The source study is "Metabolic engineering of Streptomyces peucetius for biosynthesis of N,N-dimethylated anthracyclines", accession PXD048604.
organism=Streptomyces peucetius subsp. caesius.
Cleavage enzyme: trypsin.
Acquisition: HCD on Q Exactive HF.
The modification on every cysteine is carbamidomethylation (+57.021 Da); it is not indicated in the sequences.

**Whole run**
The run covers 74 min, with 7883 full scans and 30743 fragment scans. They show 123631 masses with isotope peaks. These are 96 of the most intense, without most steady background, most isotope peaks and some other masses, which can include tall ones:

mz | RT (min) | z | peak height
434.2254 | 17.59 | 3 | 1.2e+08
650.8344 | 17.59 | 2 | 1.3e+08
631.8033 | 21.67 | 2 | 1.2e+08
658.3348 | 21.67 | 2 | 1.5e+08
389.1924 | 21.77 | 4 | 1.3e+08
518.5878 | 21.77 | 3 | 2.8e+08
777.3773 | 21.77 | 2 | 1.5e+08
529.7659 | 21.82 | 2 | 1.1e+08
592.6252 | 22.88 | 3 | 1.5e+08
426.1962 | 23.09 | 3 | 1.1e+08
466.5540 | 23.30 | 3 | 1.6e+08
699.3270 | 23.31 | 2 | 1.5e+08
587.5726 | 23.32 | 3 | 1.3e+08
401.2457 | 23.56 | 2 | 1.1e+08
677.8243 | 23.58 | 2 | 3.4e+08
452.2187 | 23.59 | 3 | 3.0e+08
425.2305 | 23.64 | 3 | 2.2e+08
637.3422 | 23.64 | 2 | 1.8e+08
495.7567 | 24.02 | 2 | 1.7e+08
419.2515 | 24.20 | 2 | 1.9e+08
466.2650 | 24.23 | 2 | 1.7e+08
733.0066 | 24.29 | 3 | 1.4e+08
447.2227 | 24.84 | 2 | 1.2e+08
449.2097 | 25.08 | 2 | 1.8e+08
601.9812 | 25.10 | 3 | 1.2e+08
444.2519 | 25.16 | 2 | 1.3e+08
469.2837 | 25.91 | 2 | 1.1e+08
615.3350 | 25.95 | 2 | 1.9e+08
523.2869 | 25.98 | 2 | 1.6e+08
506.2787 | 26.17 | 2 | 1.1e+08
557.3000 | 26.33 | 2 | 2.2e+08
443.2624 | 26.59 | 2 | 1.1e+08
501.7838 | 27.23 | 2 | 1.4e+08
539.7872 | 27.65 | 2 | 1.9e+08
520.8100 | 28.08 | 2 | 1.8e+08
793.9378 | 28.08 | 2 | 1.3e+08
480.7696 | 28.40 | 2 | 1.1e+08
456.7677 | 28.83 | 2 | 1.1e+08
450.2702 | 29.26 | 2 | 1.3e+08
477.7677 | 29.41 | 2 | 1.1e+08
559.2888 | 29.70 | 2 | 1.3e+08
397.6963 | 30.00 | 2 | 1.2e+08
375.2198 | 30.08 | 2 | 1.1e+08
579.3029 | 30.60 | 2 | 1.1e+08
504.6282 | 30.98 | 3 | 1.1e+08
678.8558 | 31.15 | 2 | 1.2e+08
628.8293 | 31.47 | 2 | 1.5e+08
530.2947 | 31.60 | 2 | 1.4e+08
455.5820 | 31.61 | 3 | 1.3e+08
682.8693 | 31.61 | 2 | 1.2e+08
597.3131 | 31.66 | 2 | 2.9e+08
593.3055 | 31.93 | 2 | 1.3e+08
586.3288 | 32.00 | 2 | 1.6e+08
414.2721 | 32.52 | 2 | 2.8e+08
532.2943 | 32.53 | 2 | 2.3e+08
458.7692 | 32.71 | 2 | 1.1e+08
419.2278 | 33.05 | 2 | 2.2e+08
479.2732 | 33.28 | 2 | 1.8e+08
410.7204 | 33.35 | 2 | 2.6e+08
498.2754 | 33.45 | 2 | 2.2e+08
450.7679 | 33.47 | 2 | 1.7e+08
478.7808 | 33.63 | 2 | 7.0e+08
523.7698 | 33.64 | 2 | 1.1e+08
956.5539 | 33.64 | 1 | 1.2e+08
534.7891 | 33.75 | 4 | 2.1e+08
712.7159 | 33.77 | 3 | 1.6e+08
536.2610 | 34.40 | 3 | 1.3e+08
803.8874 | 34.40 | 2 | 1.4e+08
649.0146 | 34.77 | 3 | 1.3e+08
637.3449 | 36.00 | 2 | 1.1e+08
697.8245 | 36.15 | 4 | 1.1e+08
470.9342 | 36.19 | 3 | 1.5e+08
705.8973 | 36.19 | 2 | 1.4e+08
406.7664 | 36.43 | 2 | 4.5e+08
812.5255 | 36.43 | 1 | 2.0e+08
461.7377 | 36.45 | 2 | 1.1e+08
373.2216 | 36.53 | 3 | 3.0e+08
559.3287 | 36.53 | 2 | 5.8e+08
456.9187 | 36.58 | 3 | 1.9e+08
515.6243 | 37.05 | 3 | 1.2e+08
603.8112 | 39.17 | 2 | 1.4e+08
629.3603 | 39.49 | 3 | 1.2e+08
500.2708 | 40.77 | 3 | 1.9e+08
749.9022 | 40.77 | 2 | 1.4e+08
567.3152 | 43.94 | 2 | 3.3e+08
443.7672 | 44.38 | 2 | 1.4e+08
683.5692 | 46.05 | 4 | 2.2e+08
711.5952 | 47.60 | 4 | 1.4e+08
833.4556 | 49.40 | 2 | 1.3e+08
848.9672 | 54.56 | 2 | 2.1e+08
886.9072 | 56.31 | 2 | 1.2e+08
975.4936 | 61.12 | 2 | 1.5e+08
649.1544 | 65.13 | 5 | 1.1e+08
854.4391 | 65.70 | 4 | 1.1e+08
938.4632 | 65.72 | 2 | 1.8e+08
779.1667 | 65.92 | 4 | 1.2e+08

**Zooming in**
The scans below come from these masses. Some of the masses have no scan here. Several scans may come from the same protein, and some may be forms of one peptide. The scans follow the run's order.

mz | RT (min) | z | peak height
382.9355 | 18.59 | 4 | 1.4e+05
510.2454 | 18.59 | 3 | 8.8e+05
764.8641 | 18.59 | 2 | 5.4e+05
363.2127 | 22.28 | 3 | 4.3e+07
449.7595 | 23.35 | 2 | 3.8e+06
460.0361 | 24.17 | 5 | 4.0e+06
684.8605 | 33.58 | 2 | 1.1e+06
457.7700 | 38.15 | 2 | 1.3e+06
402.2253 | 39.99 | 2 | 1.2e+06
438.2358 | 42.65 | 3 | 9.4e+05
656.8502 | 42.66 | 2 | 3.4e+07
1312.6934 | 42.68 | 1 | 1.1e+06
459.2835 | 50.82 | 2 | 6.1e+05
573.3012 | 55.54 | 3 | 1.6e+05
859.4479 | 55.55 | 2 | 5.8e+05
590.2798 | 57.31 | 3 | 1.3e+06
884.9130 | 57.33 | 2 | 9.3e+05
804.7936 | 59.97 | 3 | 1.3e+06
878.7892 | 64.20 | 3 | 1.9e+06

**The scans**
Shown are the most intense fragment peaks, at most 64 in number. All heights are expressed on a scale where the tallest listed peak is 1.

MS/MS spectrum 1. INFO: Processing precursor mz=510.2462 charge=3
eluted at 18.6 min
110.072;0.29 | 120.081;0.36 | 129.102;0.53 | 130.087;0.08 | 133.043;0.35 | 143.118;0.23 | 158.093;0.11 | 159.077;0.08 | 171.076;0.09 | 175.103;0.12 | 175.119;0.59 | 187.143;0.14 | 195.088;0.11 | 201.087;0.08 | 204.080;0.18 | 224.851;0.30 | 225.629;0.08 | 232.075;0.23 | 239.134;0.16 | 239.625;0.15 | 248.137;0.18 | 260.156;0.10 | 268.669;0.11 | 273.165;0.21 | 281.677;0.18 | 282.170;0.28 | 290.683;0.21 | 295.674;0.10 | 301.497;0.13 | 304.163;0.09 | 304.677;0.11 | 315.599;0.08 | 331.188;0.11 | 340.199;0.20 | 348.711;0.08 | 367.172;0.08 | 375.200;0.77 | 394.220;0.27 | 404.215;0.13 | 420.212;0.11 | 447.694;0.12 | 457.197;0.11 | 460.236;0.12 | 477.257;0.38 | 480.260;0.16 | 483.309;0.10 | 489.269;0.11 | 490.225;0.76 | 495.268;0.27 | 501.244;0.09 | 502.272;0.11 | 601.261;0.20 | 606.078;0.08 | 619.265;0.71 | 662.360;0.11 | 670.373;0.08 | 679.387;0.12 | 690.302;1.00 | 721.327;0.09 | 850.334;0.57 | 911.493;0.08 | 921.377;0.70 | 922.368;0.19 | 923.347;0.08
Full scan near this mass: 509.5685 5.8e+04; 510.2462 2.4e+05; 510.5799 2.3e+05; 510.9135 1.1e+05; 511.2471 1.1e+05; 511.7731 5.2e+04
Identified fragments: 175.119 = y1 +R | 304.163 = y2 +E | 375.200 = y3 +A | 490.225 = y4 +D | 619.265 = y5 +E | 690.302 = y6 +A | 850.334 = y7 +C | 921.377 = y8 +A | 394.220 = b4 | 495.268 = b5 +T | 248.137 = b5(2+) | 304.677 = b6(2+) +L | 679.387 = b7 +A | 340.199 = b7(2+) | 420.212 = b8(2+) +C | 158.093 = y1-NH3 | 601.261 = y5-H2O | 120.081 = b3-H2O(2+) | 477.257 = b5-H2O | 239.134 = b5-H2O(2+) | 239.625 = b5-NH3(2+) | 295.674 = b6-H2O(2+) | 662.360 = b7-NH3 | 331.188 = b7-H2O(2+) | 195.088 = internal-GH | 201.087 = internal-AE | 204.080 = internal-AC-CO | 232.075 = internal-AC | 367.172 = internal-AGHT | 110.072 = imm. H | 133.043 = imm. C(cam)
Peptide call: KAGHTLACAEDAER
Confidence: 99%
Protein: 1-acyl-sn-glycerol-3-phosphate acyltransferase (OGH68_20760, A0ABY6I9H8)

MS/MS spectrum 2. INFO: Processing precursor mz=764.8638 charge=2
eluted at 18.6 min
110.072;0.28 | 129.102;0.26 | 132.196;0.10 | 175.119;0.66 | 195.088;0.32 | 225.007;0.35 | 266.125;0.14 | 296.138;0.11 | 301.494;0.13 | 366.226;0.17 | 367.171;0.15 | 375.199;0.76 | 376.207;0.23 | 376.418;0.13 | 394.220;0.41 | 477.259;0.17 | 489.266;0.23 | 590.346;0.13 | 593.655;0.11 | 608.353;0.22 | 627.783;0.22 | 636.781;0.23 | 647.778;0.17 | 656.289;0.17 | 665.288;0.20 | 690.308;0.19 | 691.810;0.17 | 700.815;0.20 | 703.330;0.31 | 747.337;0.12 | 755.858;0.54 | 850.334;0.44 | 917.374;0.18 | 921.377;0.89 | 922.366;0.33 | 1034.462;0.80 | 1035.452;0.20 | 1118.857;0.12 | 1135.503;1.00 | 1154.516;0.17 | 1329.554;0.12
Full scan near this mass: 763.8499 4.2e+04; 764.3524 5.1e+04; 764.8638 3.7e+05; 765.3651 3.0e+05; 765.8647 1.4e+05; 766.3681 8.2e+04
The same neutral mass as scan 1, in a different charge state and at about the same time. Shared peaks include scan 1's b4, y1, y3, y6, y7 and y8.
Identified fragments: 175.119 = y1 +R | 375.199 = y3 +AE | 690.308 = y6 +AED | 850.334 = y7 +C | 921.377 = y8 +A | 1034.462 = y9 +L | 1135.503 = y10 +T | 636.781 = y11(2+) +H | 665.288 = y12(2+) +G | 700.815 = y13(2+) +A | 394.220 = b4 | 608.353 = b6 +TL | 1154.516 = b11 | 627.783 = y11-H2O(2+) | 656.289 = y12-H2O(2+) | 691.810 = y13-H2O(2+) | 376.207 = b4-H2O | 477.259 = b5-H2O | 590.346 = b6-H2O | 366.226 = a4 | 755.858 = p-H2O(2+) | 195.088 = internal-GH | 266.125 = internal-AGH | 367.171 = internal-AGHT | 110.072 = imm. H
Peptide call: KAGHTLACAEDAER
Confidence: 99%
Protein: 1-acyl-sn-glycerol-3-phosphate acyltransferase (OGH68_20760, A0ABY6I9H8)

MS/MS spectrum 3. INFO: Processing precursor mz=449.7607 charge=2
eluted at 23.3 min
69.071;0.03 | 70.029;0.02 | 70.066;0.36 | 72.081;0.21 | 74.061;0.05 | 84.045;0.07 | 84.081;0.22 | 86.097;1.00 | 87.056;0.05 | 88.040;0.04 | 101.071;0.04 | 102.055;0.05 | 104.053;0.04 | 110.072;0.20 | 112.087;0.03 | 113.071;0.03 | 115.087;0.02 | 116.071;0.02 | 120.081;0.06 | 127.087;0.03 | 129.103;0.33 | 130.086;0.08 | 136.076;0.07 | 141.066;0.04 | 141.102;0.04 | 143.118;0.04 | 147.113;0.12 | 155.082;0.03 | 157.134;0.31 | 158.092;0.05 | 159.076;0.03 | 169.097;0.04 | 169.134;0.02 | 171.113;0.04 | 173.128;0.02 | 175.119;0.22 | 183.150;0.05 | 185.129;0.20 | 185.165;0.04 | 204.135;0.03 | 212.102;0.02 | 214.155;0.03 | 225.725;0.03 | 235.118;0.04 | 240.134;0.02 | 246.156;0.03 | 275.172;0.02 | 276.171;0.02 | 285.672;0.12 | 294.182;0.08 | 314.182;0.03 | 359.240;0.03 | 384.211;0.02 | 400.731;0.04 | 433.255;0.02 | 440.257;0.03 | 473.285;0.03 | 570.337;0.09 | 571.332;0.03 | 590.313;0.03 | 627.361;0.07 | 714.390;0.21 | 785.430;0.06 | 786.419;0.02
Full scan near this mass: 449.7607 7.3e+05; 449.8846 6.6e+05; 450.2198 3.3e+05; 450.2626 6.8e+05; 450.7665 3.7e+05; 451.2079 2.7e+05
Identified fragments: 175.119 = y1 +R | 246.156 = y2 +A | 359.240 = y3 +I | 473.285 = y4 +N | 570.337 = y5 +P | 285.672 = y5(2+) | 627.361 = y6 +G | 314.182 = y6(2+) | 714.390 = y7 +S | 785.430 = y8 +A | 185.129 = b2 +IA | 158.092 = y1-NH3 | 384.211 = y8-H2O(2+) | 157.134 = a2 | 127.087 = internal-GP-CO | 141.066 = internal-AS-H2O | 155.082 = internal-GP | 159.076 = internal-AS | 212.102 = internal-PN | 70.066 = imm. P | 86.097 = imm. L/I | 87.056 = imm. N | 112.087 = imm. R-NH3
Peptide call: IASGPNIAR
Confidence: 99%
Protein: ROK family protein (OGH68_04210, A0ABY6I196)

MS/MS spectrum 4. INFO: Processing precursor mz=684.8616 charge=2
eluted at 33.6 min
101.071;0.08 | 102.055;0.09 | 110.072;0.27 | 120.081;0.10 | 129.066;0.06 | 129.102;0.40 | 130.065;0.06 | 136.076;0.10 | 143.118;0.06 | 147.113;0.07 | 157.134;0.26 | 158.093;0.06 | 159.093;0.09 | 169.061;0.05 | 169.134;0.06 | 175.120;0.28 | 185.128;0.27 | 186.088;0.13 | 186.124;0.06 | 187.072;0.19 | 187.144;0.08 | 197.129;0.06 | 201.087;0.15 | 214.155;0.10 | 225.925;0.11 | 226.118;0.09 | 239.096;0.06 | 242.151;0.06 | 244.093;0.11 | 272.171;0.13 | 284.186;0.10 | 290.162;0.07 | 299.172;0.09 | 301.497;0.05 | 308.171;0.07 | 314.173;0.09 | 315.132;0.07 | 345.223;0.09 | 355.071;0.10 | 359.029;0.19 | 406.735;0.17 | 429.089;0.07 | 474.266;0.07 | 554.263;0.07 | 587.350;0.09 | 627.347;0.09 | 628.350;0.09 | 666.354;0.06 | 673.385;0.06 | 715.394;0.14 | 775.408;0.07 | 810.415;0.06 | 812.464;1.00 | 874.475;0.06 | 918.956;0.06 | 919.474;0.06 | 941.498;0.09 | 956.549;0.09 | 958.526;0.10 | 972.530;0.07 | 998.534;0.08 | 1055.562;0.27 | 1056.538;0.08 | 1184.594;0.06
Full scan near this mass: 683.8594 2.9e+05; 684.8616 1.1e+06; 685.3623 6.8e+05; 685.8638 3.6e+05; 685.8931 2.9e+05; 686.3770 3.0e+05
Identified fragments: 175.120 = y1 +R | 345.223 = y3 +AV | 474.266 = y4 +E | 587.350 = y5 +I | 812.464 = y8 +PGA | 406.735 = y8(2+) | 941.498 = y9 +E | 998.534 = y10 +G | 1055.562 = y11 +G | 1184.594 = y12 +E | 185.128 = b2 +LA | 314.173 = b3 +E | 158.093 = y1-NH3 | 157.134 = a2 | 226.118 = internal-PGA | 242.151 = internal-GAI | 244.093 = internal-EGG | 315.132 = internal-AEGG | 102.055 = imm. E
Peptide call: LAEGGEPGAIEAVR
Confidence: 99%
Protein: rRNA cytosine-C5-methyltransferase (OGH68_06000, A0ABY6I255)

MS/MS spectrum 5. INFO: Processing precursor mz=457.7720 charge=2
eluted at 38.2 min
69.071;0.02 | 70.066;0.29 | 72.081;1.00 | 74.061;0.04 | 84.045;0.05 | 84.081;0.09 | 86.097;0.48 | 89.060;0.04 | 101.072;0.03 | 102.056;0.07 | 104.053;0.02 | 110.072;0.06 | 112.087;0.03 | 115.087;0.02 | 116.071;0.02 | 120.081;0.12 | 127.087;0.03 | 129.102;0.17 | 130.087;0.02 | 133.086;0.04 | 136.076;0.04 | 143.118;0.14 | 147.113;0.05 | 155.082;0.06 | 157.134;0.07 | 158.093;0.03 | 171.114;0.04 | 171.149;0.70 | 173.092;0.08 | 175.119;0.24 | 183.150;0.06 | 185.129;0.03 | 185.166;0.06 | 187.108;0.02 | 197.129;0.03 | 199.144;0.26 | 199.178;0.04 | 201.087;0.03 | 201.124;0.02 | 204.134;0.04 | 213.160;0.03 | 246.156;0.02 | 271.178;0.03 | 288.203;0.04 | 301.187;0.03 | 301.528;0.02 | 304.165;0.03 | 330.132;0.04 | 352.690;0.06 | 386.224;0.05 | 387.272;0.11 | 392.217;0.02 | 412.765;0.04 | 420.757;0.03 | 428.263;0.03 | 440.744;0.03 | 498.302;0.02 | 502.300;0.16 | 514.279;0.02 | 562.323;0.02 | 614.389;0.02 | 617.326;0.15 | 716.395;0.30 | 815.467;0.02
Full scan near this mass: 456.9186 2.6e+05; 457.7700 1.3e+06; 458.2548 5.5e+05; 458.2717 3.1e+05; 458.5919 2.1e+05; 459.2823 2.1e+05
Identified fragments: 175.119 = y1 +R | 288.203 = y2 +L | 387.272 = y3 +V | 502.300 = y4 +D | 617.326 = y5 +D | 716.395 = y6 +V | 815.467 = y7 +V | 199.144 = b2 +VV | 158.093 = y1-NH3 | 271.178 = y2-NH3 | 171.149 = a2 | 185.166 = internal-VL-CO | 213.160 = internal-VL | 330.132 = internal-VDD | 72.081 = imm. V | 86.097 = imm. L/I | 112.087 = imm. R-NH3
Peptide call: VVVDDVLR
Confidence: 99%
Protein: rRNA cytosine-C5-methyltransferase (OGH68_06000, A0ABY6I255)

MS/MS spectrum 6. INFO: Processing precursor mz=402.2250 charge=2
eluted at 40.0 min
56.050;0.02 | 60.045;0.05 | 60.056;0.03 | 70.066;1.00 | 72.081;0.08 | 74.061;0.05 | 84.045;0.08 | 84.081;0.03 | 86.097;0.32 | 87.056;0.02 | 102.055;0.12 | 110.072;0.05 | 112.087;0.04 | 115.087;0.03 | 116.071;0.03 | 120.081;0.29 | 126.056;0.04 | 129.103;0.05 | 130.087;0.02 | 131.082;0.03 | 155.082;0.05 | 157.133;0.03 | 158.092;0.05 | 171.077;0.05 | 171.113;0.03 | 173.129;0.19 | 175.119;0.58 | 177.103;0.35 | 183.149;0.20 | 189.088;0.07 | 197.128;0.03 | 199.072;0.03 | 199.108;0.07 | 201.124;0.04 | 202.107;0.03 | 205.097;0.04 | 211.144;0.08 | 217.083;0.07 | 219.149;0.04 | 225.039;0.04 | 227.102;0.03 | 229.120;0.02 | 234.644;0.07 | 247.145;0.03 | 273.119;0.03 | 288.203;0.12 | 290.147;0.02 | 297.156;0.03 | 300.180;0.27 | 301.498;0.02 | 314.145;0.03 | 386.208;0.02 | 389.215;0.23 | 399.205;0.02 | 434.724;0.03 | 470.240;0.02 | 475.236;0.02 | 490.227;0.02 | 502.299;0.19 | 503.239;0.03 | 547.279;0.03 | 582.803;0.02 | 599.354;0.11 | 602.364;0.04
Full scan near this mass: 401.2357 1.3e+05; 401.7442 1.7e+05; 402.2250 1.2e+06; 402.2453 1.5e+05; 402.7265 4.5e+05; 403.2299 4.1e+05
Identified fragments: 175.119 = y1 +R | 290.147 = y2 +D | 389.215 = y3 +V | 502.299 = y4 +L | 599.354 = y5 +P | 300.180 = y5(2+) | 205.097 = b2 +GF | 158.092 = y1-NH3 | 273.119 = y2-NH3 | 177.103 = a2 | 183.149 = internal-PL-CO | 211.144 = internal-PL | 70.066 = imm. P | 72.081 = imm. V | 86.097 = imm. L/I | 112.087 = imm. R-NH3 | 120.081 = imm. F
Peptide call: GFPLVDR
Confidence: 95%
Protein: ROK family protein (OGH68_04210, A0ABY6I196)

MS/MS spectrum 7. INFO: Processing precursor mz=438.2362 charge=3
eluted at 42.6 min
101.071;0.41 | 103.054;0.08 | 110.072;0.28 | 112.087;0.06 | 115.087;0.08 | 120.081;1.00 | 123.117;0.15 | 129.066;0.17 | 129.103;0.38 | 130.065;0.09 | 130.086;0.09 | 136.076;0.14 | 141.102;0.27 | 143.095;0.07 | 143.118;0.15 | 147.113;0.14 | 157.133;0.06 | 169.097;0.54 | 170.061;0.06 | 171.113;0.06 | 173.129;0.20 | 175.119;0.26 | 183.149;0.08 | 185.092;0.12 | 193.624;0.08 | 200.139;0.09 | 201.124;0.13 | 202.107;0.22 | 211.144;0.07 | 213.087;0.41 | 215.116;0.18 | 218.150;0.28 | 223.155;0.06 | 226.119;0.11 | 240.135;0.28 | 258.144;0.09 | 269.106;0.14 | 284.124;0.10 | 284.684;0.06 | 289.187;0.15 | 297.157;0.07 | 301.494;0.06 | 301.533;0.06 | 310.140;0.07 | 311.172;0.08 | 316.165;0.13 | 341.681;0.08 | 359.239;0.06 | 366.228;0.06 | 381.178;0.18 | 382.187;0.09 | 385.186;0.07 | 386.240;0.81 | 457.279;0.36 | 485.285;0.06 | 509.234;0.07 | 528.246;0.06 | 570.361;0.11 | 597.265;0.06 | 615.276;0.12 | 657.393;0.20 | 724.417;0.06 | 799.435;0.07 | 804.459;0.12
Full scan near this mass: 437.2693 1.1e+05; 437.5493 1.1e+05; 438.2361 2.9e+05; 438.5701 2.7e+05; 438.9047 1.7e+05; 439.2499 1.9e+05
Identified fragments: 147.113 = y1 +K | 218.150 = y2 +A | 289.187 = y3 +A | 386.240 = y4 +P | 193.624 = y4(2+) | 457.279 = y5 +A | 570.361 = y6 +L | 657.393 = y7 +S | 804.459 = y8 +F | 129.066 = b2 +GA | 226.119 = b3 +P | 509.234 = b6 +DPA | 129.103 = y1-H2O | 130.086 = y1-NH3 | 200.139 = y2-H2O | 201.124 = y2-NH3 | 101.071 = a2 | 141.102 = internal-AP-CO | 169.097 = internal-AP | 185.092 = internal-PD-CO | 213.087 = internal-PD | 240.135 = internal-APA | 284.124 = internal-APD | 310.140 = internal-PDP | 311.172 = internal-APAA | 316.165 = internal-PAF | 381.178 = internal-APDP | 528.246 = internal-PDPAF | 615.276 = internal-PDPAFS | 120.081 = imm. F
Peptide call: GAPDPAFSLAPAAK
Confidence: 99%

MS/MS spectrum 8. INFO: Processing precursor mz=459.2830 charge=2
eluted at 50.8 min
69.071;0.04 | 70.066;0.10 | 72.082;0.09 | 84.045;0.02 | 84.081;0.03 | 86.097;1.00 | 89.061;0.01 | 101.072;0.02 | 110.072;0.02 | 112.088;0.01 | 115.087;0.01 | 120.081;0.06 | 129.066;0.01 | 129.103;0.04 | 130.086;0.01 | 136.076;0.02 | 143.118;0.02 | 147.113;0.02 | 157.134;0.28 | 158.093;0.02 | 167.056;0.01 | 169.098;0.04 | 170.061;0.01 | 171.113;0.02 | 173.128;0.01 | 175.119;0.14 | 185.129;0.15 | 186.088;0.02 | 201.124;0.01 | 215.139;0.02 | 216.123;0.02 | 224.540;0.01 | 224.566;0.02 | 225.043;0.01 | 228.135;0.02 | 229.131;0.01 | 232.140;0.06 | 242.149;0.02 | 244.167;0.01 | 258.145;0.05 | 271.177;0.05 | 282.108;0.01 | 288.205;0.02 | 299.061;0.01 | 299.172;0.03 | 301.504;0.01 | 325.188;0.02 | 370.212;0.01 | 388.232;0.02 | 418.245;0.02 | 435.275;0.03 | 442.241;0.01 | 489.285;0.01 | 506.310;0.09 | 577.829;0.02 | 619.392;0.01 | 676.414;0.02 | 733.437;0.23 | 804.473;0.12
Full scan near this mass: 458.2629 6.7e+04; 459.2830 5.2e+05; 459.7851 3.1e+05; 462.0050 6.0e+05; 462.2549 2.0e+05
Identified fragments: 175.119 = y1 +R | 288.205 = y2 +L | 435.275 = y3 +F | 506.310 = y4 +A | 619.392 = y5 +L | 676.414 = y6 +G | 733.437 = y7 +G | 804.473 = y8 +A | 185.129 = b2 +IA | 242.149 = b3 +G | 299.172 = b4 +G | 158.093 = y1-NH3 | 271.177 = y2-NH3 | 418.245 = y3-NH3 | 489.285 = y4-NH3 | 157.134 = a2 | 101.072 = internal-AG-CO | 129.066 = internal-AG | 143.118 = internal-GL-CO | 171.113 = internal-GL | 186.088 = internal-AGG | 228.135 = internal-GGL | 86.097 = imm. L/I | 112.088 = imm. R-NH3 | 120.081 = imm. F
Peptide call: IAGGLAFLR
Confidence: 99%
Protein: 1-acyl-sn-glycerol-3-phosphate acyltransferase (OGH68_20760, A0ABY6I9H8)

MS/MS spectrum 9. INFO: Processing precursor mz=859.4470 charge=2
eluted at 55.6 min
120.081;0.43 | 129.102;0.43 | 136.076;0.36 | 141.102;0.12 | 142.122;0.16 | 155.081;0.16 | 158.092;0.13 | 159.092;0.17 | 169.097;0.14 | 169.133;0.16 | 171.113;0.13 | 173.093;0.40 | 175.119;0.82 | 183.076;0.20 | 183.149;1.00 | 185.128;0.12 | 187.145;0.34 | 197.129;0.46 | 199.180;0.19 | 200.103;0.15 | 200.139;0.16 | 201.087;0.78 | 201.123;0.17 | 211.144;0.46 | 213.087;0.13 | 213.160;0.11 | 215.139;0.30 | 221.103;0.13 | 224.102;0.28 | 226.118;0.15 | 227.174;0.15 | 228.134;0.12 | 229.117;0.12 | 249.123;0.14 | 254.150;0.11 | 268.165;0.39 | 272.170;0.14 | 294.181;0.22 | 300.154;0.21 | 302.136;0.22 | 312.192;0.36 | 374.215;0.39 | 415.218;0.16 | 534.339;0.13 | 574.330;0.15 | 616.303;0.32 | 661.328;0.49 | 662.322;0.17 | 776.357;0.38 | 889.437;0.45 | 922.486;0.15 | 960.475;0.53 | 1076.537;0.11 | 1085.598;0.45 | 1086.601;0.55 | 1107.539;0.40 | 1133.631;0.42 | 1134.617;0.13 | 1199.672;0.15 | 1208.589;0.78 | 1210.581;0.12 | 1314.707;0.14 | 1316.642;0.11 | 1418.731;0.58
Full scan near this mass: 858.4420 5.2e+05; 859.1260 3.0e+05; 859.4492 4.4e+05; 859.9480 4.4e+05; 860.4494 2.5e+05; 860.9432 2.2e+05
Identified fragments: 175.119 = y1 +R | 374.215 = y3 +AQ | 661.328 = y6 +TAD | 776.357 = y7 +D | 889.437 = y8 +L | 960.475 = y9 +A | 1107.539 = y10 +F | 1208.589 = y11 +T | 1418.731 = y13 +PI | 201.087 = b2 +EA | 300.154 = b3 +V | 158.092 = y1-NH3 | 183.076 = b2-H2O | 173.093 = a2 | 268.165 = internal-AVP | 294.181 = internal-PIT-H2O | 312.192 = internal-PIT | 120.081 = imm. F
Peptide call: EAVPITFALDTADAQR
Confidence: 99%
Protein: Flp pilus assembly protein CpaB (cpaB, A0ABY6IDW2)

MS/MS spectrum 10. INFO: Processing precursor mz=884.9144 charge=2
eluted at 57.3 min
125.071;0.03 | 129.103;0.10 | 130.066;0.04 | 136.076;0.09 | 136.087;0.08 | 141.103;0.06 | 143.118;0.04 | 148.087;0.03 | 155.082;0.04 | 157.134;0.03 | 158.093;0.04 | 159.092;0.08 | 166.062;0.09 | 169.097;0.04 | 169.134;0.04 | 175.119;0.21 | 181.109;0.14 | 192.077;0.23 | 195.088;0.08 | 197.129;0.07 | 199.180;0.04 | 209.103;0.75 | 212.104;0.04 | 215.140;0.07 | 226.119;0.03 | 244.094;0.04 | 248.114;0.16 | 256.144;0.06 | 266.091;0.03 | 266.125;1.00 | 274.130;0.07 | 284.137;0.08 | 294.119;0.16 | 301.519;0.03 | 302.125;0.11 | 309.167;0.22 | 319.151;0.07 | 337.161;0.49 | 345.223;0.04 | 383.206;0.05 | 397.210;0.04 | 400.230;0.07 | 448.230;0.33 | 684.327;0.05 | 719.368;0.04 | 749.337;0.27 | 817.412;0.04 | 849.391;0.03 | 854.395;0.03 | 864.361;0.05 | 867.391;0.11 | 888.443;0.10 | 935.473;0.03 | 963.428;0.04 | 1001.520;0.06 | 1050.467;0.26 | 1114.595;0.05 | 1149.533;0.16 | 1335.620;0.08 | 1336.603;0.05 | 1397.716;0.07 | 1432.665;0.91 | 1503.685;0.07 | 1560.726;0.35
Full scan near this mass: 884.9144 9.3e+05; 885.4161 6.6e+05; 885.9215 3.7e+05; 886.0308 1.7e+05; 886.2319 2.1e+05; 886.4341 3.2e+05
Identified fragments: 175.119 = y1 +R | 448.230 = y3 +SW | 749.337 = y5 +WD | 864.361 = y6 +D | 963.428 = y7 +V | 1050.467 = y8 +S | 1149.533 = y9 +V | 1335.620 = y10 +W | 1432.665 = y11 +P | 1503.685 = y12 +A | 1560.726 = y13 +G | 849.391 = y14(2+) +H | 209.103 = b2 +AH | 266.125 = b3 +G | 337.161 = b4 +A | 719.368 = b7 +PWV | 158.093 = y1-NH3 | 248.114 = b3-H2O | 319.151 = b4-H2O | 181.109 = a2 | 309.167 = a4 | 141.103 = internal-AP-CO | 169.097 = internal-AP | 195.088 = internal-HG | 226.119 = internal-GAP | 256.144 = internal-PW-CO | 284.137 = internal-PW | 383.206 = internal-PWV | 159.092 = imm. W
Peptide call: AHGAPWVSVDWDSWR
Confidence: 99%

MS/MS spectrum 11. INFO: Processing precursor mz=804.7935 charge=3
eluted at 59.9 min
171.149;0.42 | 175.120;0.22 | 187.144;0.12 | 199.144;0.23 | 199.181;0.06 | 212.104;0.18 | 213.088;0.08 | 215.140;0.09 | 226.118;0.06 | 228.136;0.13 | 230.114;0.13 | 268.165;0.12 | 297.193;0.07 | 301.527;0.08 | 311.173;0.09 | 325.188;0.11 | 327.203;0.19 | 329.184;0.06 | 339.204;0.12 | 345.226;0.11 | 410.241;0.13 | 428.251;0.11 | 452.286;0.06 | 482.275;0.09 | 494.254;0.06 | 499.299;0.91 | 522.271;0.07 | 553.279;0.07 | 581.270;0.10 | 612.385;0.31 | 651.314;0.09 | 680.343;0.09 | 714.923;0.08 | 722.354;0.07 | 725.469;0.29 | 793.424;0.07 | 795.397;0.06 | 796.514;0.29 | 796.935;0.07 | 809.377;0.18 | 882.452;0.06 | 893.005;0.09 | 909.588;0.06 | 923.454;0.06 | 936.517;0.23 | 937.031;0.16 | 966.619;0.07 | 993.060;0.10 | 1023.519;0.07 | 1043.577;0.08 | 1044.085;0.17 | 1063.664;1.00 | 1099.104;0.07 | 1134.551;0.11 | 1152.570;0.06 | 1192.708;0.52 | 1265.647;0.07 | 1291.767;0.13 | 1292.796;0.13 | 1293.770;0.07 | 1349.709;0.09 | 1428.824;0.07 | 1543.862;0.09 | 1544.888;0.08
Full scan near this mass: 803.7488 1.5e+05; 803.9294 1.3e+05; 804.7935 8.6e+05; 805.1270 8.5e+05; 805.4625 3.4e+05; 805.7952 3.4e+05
Identified fragments: 175.120 = y1 +R | 499.299 = y5 | 612.385 = y6 +L | 725.469 = y7 +L | 796.514 = y8 +A | 909.588 = y9 +L | 966.619 = y10 +G | 1063.664 = y11 +P | 1192.708 = y12 +E | 1291.767 = y13 +V | 1428.824 = y14 +H | 714.923 = y14(2+) | 1543.862 = y15 +D | 893.005 = y18(2+) +AGI | 936.517 = y19(2+) +S | 993.060 = y20(2+) +L | 1043.577 = y21(2+) +T | 199.144 = b2 +VV | 327.203 = b3 +Q | 428.251 = b4 +T | 1349.709 = b13 | 482.275 = y5-NH3 | 1099.104 = y22-NH3(2+) | 410.241 = b4-H2O | 171.149 = a2 | 187.144 = internal-TL-CO | 212.104 = internal-QT-H2O | 215.140 = internal-TL | 226.118 = internal-PAG | 228.136 = internal-VQ | 230.114 = internal-QT | 268.165 = internal-PGL | 311.173 = internal-VQT-H2O | 325.188 = internal-PAGV | 329.184 = internal-VQT | 339.204 = internal-PGLA | 452.286 = internal-PGLAL | 1044.085 = y21(2+) M+1
Peptide call: VVQTLSAGIDHVEPGLALLPAGVR
Confidence: 99%

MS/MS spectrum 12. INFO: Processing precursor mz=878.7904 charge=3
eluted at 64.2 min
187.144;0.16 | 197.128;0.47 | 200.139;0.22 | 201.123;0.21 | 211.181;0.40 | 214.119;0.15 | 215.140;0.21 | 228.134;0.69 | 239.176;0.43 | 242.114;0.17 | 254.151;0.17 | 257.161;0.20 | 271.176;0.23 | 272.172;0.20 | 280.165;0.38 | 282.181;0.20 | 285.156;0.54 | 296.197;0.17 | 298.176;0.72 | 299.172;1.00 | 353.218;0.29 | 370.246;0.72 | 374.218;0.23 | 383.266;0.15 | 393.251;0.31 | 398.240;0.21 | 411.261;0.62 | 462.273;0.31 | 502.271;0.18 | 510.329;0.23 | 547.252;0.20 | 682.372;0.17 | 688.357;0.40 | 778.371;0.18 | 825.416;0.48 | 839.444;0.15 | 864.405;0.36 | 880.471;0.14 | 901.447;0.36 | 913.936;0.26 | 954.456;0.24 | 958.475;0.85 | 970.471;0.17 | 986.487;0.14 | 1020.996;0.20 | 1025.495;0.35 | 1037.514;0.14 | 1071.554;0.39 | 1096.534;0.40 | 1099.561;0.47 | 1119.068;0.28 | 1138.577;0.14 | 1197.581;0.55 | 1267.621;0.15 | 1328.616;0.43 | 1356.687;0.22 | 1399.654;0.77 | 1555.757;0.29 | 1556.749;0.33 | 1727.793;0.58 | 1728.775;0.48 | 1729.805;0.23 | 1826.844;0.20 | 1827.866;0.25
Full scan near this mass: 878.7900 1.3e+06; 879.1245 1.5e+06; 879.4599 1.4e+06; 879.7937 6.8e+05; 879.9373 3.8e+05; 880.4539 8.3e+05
Identified fragments: 374.218 = y4 | 502.271 = y5 +Q | 688.357 = y6 +W | 825.416 = y7 +H | 954.456 = y8 +E | 1025.495 = y9 +A | 1096.534 = y10 +A | 1197.581 = y11 +T | 1328.616 = y12 +M | 1399.654 = y13 +A | 1555.757 = y15 +GV | 778.371 = y15(2+) | 1727.793 = y17 +GD | 864.405 = y17(2+) | 1826.844 = y18 +V | 913.936 = y18(2+) | 970.471 = y19(2+) +L | 1020.996 = y20(2+) +T | 1119.068 = y22(2+) +PV | 228.134 = b3 +AVG | 285.156 = b4 +G | 398.240 = b5 +L | 200.139 = a3 | 257.161 = a4 | 370.246 = a5 | 214.119 = internal-VGG | 280.165 = internal-PVT-H2O | 298.176 = internal-PVT | 411.261 = internal-LPVT | 510.329 = internal-PVTLV | 1556.749 = y15 M+1
Peptide call: AVGGLPVTLVGDGVAMTAAEHWQGAAR
Confidence: 99%
Protein: ROK family protein (OGH68_04210, A0ABY6I196)

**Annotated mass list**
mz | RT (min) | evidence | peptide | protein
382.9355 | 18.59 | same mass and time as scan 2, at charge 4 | KAGHTLACAEDAER | 1-acyl-sn-glycerol-3-phosphate acyltransferase (A0ABY6I9H8)
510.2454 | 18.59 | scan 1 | KAGHTLACAEDAER | 1-acyl-sn-glycerol-3-phosphate acyltransferase (A0ABY6I9H8)
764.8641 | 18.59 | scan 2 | KAGHTLACAEDAER | 1-acyl-sn-glycerol-3-phosphate acyltransferase (A0ABY6I9H8)
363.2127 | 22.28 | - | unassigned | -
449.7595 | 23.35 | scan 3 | IASGPNIAR | ROK family protein (A0ABY6I196)
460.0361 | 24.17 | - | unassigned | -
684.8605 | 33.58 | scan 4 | LAEGGEPGAIEAVR | rRNA cytosine-C5-methyltransferase (A0ABY6I255)
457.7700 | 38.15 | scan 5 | VVVDDVLR | rRNA cytosine-C5-methyltransferase (A0ABY6I255)
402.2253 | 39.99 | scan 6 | GFPLVDR | ROK family protein (A0ABY6I196)
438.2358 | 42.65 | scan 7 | GAPDPAFSLAPAAK | -
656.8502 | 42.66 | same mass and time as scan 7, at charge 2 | GAPDPAFSLAPAAK | -
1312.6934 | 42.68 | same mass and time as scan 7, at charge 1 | GAPDPAFSLAPAAK | -
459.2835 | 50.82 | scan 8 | IAGGLAFLR | 1-acyl-sn-glycerol-3-phosphate acyltransferase (A0ABY6I9H8)
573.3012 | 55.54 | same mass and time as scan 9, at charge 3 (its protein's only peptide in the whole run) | EAVPITFALDTADAQR | cpaB (rests on one peptide)
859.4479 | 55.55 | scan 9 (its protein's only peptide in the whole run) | EAVPITFALDTADAQR | cpaB (rests on one peptide)
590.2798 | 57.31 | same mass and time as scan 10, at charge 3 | AHGAPWVSVDWDSWR | -
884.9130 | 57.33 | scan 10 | AHGAPWVSVDWDSWR | -
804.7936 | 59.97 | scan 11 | VVQTLSAGIDHVEPGLALLPAGVR | -
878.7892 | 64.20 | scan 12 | AVGGLPVTLVGDGVAMTAAEHWQGAAR | ROK family protein (A0ABY6I196)

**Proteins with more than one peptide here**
- Scans 1, 2 and 8: 2 peptides of 1-acyl-sn-glycerol-3-phosphate acyltransferase (OGH68_20760, A0ABY6I9H8). These scans cover residues 123-131 and 233-246 of its 395 residues.
- Scans 3, 6 and 12: 3 peptides of ROK family protein (OGH68_04210, A0ABY6I196). These scans cover residues 92-98, 102-128 and 186-194 of its 319 residues.
- Scans 4 and 5: 2 peptides of rRNA cytosine-C5-methyltransferase (OGH68_06000, A0ABY6I255). These scans cover residues 242-255 and 419-426 of its 477 residues.